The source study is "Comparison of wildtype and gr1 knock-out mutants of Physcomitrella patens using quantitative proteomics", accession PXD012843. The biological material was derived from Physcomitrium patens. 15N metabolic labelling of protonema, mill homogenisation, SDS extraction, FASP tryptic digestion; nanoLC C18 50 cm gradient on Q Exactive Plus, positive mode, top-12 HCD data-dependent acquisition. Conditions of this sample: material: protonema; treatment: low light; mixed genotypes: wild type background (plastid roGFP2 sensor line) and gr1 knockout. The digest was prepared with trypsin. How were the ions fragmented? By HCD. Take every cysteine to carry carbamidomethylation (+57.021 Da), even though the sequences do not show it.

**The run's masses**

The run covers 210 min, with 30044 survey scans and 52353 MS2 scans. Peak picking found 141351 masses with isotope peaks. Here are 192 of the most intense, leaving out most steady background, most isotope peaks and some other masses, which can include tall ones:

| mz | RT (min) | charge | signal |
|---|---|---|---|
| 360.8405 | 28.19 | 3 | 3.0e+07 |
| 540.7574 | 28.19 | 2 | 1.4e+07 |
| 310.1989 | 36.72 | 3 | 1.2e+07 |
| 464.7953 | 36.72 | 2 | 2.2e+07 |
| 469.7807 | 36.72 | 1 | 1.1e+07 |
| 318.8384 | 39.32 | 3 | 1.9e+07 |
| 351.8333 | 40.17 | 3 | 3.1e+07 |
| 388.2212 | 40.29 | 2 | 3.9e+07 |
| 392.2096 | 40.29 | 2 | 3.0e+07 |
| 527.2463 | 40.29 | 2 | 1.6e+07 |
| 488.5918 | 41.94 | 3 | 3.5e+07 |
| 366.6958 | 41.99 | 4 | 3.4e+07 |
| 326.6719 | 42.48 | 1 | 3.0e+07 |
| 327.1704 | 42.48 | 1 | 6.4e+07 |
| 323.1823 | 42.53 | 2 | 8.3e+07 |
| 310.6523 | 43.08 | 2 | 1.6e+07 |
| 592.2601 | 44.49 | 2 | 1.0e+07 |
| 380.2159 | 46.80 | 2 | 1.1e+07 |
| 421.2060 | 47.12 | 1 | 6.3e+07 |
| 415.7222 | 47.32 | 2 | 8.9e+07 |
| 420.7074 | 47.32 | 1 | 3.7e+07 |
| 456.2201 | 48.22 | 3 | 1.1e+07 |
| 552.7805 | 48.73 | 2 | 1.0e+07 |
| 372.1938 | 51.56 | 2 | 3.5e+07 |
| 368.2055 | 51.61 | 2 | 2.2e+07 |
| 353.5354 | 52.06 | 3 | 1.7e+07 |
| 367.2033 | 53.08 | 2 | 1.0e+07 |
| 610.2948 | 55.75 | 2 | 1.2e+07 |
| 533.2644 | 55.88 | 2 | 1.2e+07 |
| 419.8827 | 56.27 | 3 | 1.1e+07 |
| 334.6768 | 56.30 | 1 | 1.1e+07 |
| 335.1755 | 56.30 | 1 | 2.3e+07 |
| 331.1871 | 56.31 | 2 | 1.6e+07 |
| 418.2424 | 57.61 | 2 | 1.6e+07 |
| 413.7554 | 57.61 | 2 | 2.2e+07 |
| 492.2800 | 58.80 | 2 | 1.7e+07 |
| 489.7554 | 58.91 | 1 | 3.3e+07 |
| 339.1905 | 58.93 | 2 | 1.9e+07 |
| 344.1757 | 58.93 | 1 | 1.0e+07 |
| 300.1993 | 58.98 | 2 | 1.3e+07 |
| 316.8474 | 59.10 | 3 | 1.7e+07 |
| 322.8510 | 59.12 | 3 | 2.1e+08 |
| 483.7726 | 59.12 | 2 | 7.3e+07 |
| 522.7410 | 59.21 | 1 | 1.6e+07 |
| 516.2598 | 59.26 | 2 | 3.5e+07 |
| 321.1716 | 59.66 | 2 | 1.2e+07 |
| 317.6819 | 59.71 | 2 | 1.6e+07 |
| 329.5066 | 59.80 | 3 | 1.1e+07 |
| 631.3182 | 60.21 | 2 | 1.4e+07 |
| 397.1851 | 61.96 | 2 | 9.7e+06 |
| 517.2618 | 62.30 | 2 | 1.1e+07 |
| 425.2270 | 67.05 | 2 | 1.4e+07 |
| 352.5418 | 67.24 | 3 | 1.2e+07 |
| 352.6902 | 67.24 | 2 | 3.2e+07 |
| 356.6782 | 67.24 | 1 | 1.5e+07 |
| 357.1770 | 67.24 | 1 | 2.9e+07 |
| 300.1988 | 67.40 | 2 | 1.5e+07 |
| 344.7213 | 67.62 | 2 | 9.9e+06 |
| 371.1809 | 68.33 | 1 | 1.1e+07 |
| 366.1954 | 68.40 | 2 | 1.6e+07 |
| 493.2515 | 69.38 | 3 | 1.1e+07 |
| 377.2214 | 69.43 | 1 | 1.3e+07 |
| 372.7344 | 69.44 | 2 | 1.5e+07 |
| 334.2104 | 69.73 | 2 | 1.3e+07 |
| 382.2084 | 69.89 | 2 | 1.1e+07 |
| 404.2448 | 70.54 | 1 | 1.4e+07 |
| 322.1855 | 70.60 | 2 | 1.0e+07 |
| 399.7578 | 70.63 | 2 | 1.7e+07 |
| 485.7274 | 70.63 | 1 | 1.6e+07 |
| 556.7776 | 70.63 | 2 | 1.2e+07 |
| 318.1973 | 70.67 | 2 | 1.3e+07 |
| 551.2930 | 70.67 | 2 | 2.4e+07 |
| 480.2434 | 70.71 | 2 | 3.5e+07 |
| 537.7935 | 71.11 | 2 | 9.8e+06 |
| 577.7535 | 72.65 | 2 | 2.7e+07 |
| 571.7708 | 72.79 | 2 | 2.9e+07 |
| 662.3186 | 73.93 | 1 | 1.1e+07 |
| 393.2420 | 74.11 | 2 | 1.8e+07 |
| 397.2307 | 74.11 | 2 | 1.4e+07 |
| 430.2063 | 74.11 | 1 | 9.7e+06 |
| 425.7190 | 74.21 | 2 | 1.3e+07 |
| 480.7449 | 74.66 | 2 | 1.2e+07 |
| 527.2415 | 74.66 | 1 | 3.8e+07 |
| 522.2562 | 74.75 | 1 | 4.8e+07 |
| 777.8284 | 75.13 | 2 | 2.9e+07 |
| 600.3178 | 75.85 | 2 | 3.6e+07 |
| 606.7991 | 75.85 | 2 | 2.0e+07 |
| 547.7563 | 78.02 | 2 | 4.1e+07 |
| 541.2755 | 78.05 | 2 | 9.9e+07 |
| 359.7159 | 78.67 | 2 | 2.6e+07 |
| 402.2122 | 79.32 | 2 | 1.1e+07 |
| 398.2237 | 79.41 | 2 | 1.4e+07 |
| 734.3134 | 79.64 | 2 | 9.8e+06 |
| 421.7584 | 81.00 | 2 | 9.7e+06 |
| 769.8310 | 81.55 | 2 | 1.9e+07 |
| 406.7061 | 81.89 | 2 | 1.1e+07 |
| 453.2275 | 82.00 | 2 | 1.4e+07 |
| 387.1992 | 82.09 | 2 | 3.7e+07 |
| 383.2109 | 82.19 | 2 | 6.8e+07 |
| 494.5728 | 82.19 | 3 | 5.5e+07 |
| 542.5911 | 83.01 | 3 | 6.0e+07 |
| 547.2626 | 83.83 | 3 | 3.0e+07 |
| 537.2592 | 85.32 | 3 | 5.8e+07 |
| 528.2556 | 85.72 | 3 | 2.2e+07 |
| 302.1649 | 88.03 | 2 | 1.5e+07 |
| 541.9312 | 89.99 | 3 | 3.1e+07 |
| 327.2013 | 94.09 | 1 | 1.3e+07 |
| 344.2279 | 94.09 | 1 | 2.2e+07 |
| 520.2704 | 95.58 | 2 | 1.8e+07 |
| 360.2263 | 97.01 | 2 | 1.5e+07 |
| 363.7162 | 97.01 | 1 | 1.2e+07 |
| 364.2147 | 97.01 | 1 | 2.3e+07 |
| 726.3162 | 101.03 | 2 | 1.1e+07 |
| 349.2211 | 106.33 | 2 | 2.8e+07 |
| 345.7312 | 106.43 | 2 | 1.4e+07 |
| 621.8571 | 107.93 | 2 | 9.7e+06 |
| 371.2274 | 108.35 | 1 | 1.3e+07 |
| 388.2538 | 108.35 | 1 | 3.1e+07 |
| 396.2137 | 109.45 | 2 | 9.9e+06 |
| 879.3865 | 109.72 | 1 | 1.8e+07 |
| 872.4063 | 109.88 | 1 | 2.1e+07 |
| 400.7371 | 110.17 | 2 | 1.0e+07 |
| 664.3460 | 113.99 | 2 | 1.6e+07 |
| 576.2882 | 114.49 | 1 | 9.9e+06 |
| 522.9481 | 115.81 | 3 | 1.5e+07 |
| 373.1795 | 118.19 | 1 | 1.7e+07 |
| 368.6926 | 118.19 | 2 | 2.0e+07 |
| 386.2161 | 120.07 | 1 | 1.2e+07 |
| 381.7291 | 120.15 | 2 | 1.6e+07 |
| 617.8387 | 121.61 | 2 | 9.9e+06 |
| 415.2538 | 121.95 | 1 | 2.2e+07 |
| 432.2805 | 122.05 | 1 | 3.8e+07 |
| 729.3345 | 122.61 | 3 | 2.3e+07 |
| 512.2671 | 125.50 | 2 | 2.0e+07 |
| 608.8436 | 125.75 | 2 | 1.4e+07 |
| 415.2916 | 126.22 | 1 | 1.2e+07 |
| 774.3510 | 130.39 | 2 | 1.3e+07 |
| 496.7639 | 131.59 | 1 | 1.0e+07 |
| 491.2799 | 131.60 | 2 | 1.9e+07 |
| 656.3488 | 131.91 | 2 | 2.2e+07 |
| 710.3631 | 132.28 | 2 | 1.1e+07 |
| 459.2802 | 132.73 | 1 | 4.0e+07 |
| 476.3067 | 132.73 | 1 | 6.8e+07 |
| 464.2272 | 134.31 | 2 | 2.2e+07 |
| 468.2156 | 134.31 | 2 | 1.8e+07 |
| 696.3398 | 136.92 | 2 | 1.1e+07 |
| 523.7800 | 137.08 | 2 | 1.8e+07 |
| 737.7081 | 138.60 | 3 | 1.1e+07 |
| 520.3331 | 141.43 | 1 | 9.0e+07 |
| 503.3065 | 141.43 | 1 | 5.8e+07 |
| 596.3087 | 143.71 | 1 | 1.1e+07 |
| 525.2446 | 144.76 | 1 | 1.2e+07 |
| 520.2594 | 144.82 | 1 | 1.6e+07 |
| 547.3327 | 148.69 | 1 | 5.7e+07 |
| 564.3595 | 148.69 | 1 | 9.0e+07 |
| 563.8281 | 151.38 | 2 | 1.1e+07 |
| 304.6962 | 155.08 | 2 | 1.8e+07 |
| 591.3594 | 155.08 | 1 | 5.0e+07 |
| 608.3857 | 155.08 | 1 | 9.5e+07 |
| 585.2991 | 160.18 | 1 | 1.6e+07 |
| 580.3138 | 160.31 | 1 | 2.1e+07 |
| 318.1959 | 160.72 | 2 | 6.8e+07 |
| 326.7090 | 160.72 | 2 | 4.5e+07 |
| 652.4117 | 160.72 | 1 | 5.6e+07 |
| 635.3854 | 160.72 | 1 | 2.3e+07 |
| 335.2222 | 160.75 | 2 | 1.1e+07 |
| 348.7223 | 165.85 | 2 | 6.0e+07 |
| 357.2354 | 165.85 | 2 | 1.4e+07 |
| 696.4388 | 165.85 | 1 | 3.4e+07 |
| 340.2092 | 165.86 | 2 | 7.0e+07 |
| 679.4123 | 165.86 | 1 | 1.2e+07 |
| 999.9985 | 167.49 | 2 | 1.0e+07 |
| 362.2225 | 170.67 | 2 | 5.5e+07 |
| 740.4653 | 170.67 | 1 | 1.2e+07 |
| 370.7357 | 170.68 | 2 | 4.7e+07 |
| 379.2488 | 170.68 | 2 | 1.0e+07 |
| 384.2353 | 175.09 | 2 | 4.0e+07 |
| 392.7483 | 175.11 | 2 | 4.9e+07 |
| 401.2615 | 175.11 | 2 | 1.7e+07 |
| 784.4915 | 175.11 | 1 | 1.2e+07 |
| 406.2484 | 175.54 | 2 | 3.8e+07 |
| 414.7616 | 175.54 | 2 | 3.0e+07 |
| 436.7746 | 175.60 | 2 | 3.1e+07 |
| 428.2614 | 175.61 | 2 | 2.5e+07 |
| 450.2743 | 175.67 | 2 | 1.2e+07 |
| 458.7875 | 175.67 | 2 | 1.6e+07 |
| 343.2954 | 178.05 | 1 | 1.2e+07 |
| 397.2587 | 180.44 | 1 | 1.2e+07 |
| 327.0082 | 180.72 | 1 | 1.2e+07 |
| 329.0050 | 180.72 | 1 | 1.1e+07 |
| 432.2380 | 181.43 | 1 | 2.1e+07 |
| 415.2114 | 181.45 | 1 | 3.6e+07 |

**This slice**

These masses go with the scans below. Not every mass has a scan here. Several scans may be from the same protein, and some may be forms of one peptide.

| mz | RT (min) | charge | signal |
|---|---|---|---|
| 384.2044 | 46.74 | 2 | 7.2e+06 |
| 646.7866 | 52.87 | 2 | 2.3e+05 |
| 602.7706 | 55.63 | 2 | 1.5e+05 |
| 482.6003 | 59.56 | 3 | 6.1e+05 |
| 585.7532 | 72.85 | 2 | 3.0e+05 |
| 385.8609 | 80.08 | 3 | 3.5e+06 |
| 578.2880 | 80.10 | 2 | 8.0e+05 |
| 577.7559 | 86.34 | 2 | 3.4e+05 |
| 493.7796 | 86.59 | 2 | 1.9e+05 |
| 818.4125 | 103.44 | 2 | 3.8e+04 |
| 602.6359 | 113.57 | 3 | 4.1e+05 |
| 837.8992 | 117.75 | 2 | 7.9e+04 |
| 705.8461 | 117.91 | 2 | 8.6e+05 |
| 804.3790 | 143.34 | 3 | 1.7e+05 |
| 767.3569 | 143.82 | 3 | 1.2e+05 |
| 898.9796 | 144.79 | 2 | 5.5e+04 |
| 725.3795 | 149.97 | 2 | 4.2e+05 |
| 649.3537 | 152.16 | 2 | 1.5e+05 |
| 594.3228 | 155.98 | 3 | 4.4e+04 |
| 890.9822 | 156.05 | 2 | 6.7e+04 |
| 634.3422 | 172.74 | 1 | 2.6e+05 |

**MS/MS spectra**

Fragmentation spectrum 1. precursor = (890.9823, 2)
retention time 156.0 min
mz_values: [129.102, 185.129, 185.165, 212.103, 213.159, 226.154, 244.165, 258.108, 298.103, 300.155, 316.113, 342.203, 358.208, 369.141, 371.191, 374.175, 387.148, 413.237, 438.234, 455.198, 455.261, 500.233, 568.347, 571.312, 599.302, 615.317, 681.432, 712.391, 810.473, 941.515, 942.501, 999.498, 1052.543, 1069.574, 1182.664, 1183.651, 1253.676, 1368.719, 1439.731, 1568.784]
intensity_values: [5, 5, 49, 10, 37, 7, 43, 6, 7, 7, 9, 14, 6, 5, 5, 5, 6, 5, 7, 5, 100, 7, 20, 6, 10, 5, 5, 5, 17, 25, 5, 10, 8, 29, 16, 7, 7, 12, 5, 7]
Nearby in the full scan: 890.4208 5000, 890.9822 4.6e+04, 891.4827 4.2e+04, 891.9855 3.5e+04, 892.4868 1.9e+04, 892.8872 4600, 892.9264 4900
Peak labels: 129.10 y1-18 | 185.13 internal AL | 185.17 a2 | 212.10 internal PN | 213.16 b2 | 226.15 y2-18 | 244.17 y2 | 258.11 internal ADA | 298.10 internal EAD-18 | 300.16 internal VEA | 316.11 internal EAD | 342.20 b3 | 358.21 y3 | 371.19 internal ADAL | 374.18 internal MEI | 387.15 internal EADA | 413.24 b4 | 438.23 y4-17 | 455.26 y4 | 568.35 y5 | 571.31 a6 | 599.30 b6 | 681.43 y6 | 712.39 b7 | 810.47 y7 | 941.52 y8 | 1052.54 y9-17 | 1069.57 y9 | 1182.66 y10 | 1253.68 y11 | 1368.72 y12 | 1439.73 y13 | 1568.78 y14
Possible identities: {"LVEADALQMEIIPNPK": 0.99}

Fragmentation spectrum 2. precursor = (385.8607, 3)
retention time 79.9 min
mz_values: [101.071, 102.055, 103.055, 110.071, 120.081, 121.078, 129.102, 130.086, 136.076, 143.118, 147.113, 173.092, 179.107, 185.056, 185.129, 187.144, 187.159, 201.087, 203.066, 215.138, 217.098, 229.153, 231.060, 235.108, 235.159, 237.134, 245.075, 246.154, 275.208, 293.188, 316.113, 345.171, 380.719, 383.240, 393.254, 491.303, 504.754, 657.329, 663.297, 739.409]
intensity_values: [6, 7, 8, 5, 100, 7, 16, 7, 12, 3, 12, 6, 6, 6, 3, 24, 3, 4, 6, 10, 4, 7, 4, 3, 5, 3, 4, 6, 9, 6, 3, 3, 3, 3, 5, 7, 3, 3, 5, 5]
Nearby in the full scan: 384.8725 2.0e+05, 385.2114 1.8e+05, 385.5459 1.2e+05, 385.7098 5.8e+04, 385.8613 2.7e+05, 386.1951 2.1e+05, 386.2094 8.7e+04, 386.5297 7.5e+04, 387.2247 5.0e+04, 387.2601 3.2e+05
Peak labels: 102.06 imm(E) | 120.08 imm(F) | 129.10 y1-18 | 130.09 y1-17 | 147.11 y1 | 203.07 internal DD-28 | 231.06 internal DD | 235.11 a2 | 245.08 internal DE | 275.21 y2 | 380.72 y6-18^2 | 504.75 y8^2
Possible identities: {"FDDENFIKK": 0.90}

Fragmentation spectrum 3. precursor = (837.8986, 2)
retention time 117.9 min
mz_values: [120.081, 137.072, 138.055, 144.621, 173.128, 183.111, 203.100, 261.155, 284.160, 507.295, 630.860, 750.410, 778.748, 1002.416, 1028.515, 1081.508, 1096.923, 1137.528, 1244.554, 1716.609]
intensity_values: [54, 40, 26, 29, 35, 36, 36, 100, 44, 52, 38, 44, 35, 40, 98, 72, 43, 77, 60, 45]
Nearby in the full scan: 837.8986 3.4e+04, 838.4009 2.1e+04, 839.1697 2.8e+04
Peak labels: 120.08 imm(F) | 173.13 a2 | 183.11 b2-18 | 261.16 y2 | 284.16 b3-18 | 507.30 y4 | 750.41 y7 | 1081.51 y10
Possible identities: {"LSTEYDSEGSVFVNK": 0.90}

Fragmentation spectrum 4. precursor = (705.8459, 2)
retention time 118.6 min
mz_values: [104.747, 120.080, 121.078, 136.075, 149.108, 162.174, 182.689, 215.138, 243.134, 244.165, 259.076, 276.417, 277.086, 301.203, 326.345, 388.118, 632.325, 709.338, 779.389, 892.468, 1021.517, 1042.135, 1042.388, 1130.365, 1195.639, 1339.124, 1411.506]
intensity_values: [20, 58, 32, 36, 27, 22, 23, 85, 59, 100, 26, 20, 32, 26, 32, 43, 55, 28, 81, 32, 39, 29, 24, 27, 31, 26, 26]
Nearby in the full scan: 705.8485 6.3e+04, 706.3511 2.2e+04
Peak labels: 120.08 imm(F) | 215.14 a2 | 243.13 b2 | 244.17 y2 | 277.09 internal EM[Oxidation] | 632.33 y6 | 779.39 y7 | 892.47 y8 | 1021.52 y9
Possible identities: {"IEM[Oxidation]ELFADTTPK": 0.99}

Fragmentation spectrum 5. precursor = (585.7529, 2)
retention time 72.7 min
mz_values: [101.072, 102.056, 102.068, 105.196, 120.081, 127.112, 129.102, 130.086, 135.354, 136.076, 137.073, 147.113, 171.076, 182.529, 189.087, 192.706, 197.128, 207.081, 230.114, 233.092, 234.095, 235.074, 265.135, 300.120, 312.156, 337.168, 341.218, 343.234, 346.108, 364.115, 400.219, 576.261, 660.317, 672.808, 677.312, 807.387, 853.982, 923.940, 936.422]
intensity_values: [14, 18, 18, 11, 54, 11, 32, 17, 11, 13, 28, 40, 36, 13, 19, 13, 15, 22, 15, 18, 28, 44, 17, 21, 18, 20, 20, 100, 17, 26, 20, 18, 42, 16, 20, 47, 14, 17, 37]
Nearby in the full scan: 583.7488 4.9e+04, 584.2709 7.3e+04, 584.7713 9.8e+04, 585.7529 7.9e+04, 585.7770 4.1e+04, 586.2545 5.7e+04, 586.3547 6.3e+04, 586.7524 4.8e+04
Peak labels: 102.06 imm(E) | 120.08 imm(F) | 129.10 y1-18 | 130.09 y1-17 | 147.11 y1 | 171.08 b2-64 | 197.13 internal PV | 207.08 a2 | 235.07 b2 | 300.12 b3-64 | 312.16 internal DPV | 343.23 y3 | 346.11 b3-18 | 364.12 b3 | 660.32 y6 | 807.39 y7 | 936.42 y8
Possible identities: {"M[Oxidation]SEFSDDPVK": 0.99}

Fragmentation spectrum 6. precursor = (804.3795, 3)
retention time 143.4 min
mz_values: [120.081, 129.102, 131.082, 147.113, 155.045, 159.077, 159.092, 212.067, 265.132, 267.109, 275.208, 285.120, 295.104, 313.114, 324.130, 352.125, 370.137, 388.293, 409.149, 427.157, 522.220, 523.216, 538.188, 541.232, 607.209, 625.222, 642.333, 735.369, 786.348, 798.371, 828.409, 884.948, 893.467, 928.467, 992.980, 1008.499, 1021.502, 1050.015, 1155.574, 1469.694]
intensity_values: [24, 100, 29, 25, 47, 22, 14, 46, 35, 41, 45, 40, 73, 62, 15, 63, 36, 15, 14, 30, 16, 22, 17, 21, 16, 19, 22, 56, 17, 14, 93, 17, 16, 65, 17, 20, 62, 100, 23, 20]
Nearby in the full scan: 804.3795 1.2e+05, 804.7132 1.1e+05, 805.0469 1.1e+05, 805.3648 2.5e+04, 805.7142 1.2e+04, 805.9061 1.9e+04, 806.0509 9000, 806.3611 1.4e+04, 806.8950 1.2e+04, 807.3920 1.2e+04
Peak labels: 120.08 imm(F) | 129.10 y1-18 | 131.08 internal GT-28 | 147.11 y1 | 155.05 b2 | 159.08 internal GT | 159.09 imm(W) | 212.07 b3 | 275.21 y2 | 285.12 a4 | 295.10 b4-18 | 313.11 b4 | 352.13 b5-18 | 370.14 b5 | 388.29 y3 | 409.15 b6-18 | 427.16 b6 | 538.19 b7-18 | 625.22 b8-18 | 642.33 y10^2 | 735.37 y12^2 | 798.37 precursor-18^3 | 828.41 y13^2 | 884.95 y14^2 | 893.47 y7 | 928.47 y15^2 | 992.98 y16^2 | 1008.50 y8 | 1021.50 y17^2 | 1050.02 y18^2 | 1155.57 y9
Possible identities: {"GN[Ammonia-loss]GTGGESIWGEKFDDENFIKK": 0.75, "anything else": 0.25}

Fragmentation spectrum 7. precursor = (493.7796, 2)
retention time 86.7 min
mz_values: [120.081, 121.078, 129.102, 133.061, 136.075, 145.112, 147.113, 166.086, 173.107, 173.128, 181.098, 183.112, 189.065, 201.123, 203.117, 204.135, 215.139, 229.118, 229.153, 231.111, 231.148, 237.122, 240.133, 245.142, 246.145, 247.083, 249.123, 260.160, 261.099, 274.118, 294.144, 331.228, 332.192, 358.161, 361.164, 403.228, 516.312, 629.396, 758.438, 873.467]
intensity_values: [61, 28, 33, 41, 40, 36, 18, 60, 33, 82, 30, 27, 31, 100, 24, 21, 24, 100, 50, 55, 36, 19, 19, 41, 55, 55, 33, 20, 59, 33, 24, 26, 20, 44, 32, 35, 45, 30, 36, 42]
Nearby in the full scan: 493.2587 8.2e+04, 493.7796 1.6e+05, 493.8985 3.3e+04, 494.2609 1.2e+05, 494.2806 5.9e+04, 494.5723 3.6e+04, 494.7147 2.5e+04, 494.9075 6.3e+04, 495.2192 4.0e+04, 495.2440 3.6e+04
Peak labels: 129.10 y1-18 | 147.11 y1 | 201.12 a2 | 204.14 y2 | 229.12 b2 | 332.19 y3 | 358.16 b3 | 403.23 y4 | 516.31 y5 | 629.40 y6 | 758.44 y7 | 873.47 y8
Possible identities: {"LDELLAQGK": 0.50, "LDELIAQGK": 0.50}
The sequence fits with Ile and with Leu.

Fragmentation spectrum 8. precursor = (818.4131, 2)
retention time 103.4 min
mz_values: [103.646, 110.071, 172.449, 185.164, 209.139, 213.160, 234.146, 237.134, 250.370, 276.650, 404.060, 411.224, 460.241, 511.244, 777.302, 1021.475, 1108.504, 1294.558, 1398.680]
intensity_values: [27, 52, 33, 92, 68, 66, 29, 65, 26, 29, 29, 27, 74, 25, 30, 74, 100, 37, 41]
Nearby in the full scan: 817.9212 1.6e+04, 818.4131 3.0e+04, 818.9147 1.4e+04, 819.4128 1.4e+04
Peak labels: 185.16 a2 | 213.16 b2 | 234.15 y2 | 411.22 b4-18 | 460.24 y4 | 511.24 y9^2 | 1021.48 y9 | 1108.50 y10
Possible identities: {"VLESVSPEYTAPESK": 0.90}

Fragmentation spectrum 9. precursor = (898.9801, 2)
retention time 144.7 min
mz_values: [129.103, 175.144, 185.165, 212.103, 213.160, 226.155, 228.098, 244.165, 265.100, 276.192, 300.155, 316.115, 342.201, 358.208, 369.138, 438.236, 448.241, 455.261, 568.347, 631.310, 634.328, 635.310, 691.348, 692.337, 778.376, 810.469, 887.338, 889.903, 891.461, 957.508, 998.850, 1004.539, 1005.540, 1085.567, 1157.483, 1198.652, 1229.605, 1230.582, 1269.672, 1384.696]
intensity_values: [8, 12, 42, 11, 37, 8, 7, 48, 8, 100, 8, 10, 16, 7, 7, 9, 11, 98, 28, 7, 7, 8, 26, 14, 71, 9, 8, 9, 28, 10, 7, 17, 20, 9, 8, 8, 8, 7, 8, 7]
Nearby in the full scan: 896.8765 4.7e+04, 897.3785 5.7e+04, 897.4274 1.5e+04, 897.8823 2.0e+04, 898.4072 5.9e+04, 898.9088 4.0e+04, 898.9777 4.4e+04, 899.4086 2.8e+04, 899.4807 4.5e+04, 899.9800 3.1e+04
Relative to scan 1, this peptide measures about 16.00 Da heavier. Recurring here: that scan's b2, b3, y2, y3, y4, y5 and y7. Shifted by that mass: that scan's y8 to 957.51, y9 to 1085.57, y10 to 1198.65, y11 to 1269.67, y12 to 1384.70.
Peak labels: 129.10 y1-18 | 185.17 a2 | 212.10 internal PN | 213.16 b2 | 226.16 y2-18 | 244.17 y2 | 300.16 internal VEA | 316.12 internal EAD | 342.20 b3 | 358.21 y3 | 438.24 y4-17 | 455.26 y4 | 568.35 y5 | 810.47 y7 | 957.51 y8 | 1085.57 y9 | 1198.65 y10 | 1229.61 b11 | 1269.67 y11 | 1384.70 y12
Possible identities: {"LVEADALQM[Oxidation]EIIPNPK": 0.99}

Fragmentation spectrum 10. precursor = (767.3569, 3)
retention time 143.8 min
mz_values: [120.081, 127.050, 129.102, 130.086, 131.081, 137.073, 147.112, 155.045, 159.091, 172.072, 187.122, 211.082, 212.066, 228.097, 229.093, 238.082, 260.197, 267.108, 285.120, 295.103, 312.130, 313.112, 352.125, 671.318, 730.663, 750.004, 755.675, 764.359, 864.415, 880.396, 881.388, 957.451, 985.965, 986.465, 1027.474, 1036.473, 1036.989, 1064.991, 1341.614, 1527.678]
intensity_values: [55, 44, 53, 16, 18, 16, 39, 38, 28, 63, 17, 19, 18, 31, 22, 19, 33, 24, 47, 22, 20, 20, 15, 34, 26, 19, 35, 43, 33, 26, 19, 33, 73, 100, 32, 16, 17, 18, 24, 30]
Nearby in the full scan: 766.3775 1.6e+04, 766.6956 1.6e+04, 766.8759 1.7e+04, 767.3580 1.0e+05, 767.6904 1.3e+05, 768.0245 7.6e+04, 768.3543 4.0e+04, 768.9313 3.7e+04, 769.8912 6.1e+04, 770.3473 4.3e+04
Peak labels: 120.08 imm(F) | 129.10 y1-18 | 130.09 y1-17 | 147.11 y1 | 155.05 b2-17 | 159.09 imm(W) | 172.07 b2 | 211.08 b3-18 | 212.07 b3-17 | 229.09 b3 | 260.20 y2 | 312.13 b4-18 | 313.11 b4-17 | 671.32 y11^2 | 764.36 y12^2 | 864.42 y14^2 | 880.40 y7 | 957.45 y16^2 | 985.97 y17^2 | 986.47 y17^2 isotope | 1027.47 y8 | 1036.47 y18^2 | 1064.99 y19^2 | 1341.61 y11
Possible identities: {"GNGTGGESIWGEKFDDENFIK": 0.99}

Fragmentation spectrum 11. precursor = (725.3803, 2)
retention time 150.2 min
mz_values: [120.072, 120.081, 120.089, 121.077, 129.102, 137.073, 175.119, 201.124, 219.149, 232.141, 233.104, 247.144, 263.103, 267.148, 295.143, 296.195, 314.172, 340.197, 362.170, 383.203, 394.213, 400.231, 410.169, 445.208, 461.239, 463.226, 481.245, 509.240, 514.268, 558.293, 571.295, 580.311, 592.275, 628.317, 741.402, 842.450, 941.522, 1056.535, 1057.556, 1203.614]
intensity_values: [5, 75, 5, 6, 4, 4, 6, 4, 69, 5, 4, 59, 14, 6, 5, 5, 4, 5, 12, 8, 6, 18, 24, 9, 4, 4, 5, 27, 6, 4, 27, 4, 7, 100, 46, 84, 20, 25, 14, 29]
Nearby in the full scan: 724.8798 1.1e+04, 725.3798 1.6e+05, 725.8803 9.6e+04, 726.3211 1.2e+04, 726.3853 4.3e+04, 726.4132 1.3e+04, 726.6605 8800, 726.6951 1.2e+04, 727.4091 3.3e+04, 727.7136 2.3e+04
Peak labels: 120.08 imm(F) | 175.12 y1 | 201.12 internal VT | 219.15 a2 | 232.14 y2 | 247.14 b2 | 263.10 internal FD | 267.15 internal FF-28 | 295.14 internal FF | 362.17 internal FDV | 383.20 y4-17 | 394.21 b3 | 400.23 y4 | 410.17 internal FFD | 481.25 a4 | 509.24 b4 | 571.30 y6 | 628.32 y7 | 741.40 y8 | 842.45 y9 | 941.52 y10 | 1056.54 y11 | 1203.61 y12
Possible identities: {"VFFDVTIGGNPAGR": 0.99}

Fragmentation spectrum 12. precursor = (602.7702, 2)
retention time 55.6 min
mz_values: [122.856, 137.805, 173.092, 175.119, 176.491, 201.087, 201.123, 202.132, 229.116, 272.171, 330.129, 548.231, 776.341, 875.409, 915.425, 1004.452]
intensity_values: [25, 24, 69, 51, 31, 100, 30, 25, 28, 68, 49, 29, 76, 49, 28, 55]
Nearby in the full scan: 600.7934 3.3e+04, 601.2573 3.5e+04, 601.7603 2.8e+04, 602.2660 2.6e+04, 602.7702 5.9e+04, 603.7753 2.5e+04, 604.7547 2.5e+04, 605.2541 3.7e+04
Peak labels: 173.09 a2 | 175.12 y1 | 201.09 b2 | 201.12 internal EV-28 | 229.12 internal EV | 330.13 b3 | 548.23 y4 | 776.34 y6 | 875.41 y7 | 1004.45 y8
Possible identities: {"AEEVEVDEER": 0.99}

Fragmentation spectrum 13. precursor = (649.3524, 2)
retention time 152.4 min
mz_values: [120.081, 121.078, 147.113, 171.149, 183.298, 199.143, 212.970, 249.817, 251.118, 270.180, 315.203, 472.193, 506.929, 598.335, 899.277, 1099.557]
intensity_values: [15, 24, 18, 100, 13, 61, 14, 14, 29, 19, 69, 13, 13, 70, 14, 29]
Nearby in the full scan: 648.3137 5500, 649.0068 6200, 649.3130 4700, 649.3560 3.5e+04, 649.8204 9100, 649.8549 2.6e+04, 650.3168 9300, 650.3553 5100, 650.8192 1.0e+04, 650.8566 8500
Peak labels: 147.11 y1 | 171.15 a2 | 199.14 b2 | 270.18 b3 | 315.20 y3 | 598.34 y5 | 1099.56 y10
Possible identities: {"VVAADMIPWPAK": 0.90}

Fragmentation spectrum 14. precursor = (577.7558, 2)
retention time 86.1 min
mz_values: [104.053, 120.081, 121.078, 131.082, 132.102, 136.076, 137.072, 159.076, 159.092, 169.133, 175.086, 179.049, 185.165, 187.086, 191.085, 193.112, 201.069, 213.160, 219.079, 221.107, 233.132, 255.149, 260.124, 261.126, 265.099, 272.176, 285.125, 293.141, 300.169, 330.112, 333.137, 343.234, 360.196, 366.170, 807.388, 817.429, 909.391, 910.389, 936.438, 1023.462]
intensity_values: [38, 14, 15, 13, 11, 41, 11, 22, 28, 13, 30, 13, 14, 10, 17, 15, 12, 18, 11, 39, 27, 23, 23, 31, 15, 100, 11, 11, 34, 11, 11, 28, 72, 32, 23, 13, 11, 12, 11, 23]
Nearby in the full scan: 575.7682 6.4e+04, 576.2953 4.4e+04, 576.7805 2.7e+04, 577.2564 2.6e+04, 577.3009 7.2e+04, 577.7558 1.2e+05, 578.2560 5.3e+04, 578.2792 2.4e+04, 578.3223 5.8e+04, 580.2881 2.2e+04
Compared with scan 5, this peptide measures about 15.99 Da lighter. The peaks in common include that scan's y3, y7 and y8. Moved by the same mass: scan 5's b2 to 219.08.
Peak labels: 104.05 imm(M) | 120.08 imm(F) | 191.09 a2 | 201.07 b2-18 | 219.08 b2 | 330.11 b3-18 | 343.23 y3 | 807.39 y7 | 936.44 y8 | 1023.46 y9
Possible identities: {"MSEFSDDPVK": 0.90}

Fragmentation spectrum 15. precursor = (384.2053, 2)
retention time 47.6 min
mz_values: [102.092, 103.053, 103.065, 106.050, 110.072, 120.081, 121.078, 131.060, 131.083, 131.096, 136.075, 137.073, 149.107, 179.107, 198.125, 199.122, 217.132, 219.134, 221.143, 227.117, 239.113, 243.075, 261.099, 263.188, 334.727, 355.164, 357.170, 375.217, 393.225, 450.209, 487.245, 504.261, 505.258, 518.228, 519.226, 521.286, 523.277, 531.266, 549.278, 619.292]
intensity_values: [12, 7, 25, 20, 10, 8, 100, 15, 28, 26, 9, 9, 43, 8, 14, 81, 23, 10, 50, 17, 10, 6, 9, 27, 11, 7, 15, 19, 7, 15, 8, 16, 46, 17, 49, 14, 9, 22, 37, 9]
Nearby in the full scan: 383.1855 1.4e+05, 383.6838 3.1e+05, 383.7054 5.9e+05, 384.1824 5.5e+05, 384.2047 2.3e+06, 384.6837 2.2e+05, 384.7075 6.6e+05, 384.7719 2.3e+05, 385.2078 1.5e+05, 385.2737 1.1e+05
Peak labels: 106.05 y1 | 110.07 imm(H) | 219.13 y2 | 239.11 b2 | 375.22 y4 | 450.21 b5 | 521.29 a6 | 531.27 b6-18 | 549.28 b6
Possible identities: {"HTGPGVLS": 0.99}

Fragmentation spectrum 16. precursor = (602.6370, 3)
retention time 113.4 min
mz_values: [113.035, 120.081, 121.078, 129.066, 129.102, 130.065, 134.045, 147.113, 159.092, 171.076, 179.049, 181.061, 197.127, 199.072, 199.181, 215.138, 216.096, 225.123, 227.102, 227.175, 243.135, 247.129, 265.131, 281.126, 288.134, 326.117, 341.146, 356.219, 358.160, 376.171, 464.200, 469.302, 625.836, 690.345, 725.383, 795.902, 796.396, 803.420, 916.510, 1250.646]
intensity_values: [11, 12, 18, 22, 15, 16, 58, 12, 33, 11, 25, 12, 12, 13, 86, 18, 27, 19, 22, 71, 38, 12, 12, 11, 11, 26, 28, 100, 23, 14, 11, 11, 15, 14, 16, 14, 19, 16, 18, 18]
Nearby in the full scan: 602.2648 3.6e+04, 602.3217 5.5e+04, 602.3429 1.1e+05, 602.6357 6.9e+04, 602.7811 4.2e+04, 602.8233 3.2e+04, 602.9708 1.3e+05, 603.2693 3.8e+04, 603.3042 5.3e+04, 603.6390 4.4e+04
Peak labels: 120.08 imm(F) | 129.10 y1-18 | 147.11 y1 | 199.07 b2-17 | 216.10 b2 | 625.84 y11^2 | 725.38 y6 | 795.90 y14^2 | 1250.65 y11
Possible identities: {"TNPENPSIDLSSEFKK": 0.90}

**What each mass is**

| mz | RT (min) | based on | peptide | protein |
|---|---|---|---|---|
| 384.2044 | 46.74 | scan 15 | HTGPGVLS | Peptidyl-prolyl cis-trans isomerase (A0A7I4FBW4) |
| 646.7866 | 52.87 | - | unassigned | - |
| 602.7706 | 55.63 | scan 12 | AEEVEVDEER | Outer envelope pore protein 37, chloroplastic (A0A2K1KT38) |
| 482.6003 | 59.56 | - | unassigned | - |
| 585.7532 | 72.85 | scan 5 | M[Oxidation]SEFSDDPVK | UTP--glucose-1-phosphate uridylyltransferase (A0A2K1L6A2) |
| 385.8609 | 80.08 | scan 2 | FDDENFIKK | Peptidyl-prolyl cis-trans isomerase (A0A7I4FBW4) |
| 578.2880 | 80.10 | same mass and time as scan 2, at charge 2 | FDDENFIKK | Peptidyl-prolyl cis-trans isomerase (A0A7I4FBW4) |
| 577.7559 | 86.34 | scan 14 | MSEFSDDPVK | UTP--glucose-1-phosphate uridylyltransferase (A0A2K1L6A2) |
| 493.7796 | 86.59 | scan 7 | LDELLAQGK (I or L uncertain) | UTP--glucose-1-phosphate uridylyltransferase (A0A2K1L6A2) |
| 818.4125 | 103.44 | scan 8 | VLESVSPEYTAPESK | Uncharacterized protein (A0A7I4CH93) |
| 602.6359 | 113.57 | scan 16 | TNPENPSIDLSSEFKK | UTP--glucose-1-phosphate uridylyltransferase (A0A2K1L6A2) |
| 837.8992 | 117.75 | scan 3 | LSTEYDSEGSVFVNK | Outer envelope pore protein 37, chloroplastic (A0A2K1KT38) |
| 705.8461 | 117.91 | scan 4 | IEM[Oxidation]ELFADTTPK | Peptidyl-prolyl cis-trans isomerase (A0A7I4FBW4) |
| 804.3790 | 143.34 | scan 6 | GN[Ammonia-loss]GTGGESIWGEKFDDENFIKK (uncertain) | Peptidyl-prolyl cis-trans isomerase (A0A7I4FBW4), if the peptide is right |
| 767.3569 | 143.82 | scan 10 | GNGTGGESIWGEKFDDENFIK | Peptidyl-prolyl cis-trans isomerase (A0A7I4FBW4) |
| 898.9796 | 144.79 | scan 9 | LVEADALQM[Oxidation]EIIPNPK | UTP--glucose-1-phosphate uridylyltransferase (A0A2K1L6A2) |
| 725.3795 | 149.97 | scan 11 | VFFDVTIGGNPAGR | Peptidyl-prolyl cis-trans isomerase (A0A7I4FBW4) |
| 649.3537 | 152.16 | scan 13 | VVAADMIPWPAK | UTP--glucose-1-phosphate uridylyltransferase (A0A2K1L6A2) |
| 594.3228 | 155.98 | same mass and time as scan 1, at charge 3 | LVEADALQMEIIPNPK | UTP--glucose-1-phosphate uridylyltransferase (A0A2K1L6A2) |
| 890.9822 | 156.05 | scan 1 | LVEADALQMEIIPNPK | UTP--glucose-1-phosphate uridylyltransferase (A0A2K1L6A2) |
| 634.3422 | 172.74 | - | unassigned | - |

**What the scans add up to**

- Scans 1, 5, 7, 9, 13, 14 and 16: 5 peptides of UTP--glucose-1-phosphate uridylyltransferase (LOC112290168, A0A2K1L6A2). These scans cover residues 72-81, 177-188, 214-222, 316-331 and 396-411 of its 474 residues.
- Scans 2, 4, 10, 11 and 15: 5 peptides of Peptidyl-prolyl cis-trans isomerase (LOC112286378, A0A7I4FBW4). These scans cover residues 37-62 and 108-137 of its 202 residues. Scan 6 may belong here too.
- Scans 3 and 12: 2 peptides of Outer envelope pore protein 37, chloroplastic (LOC112279953, A0A2K1KT38). These scans cover residues 24-38 and 150-159 of its 308 residues.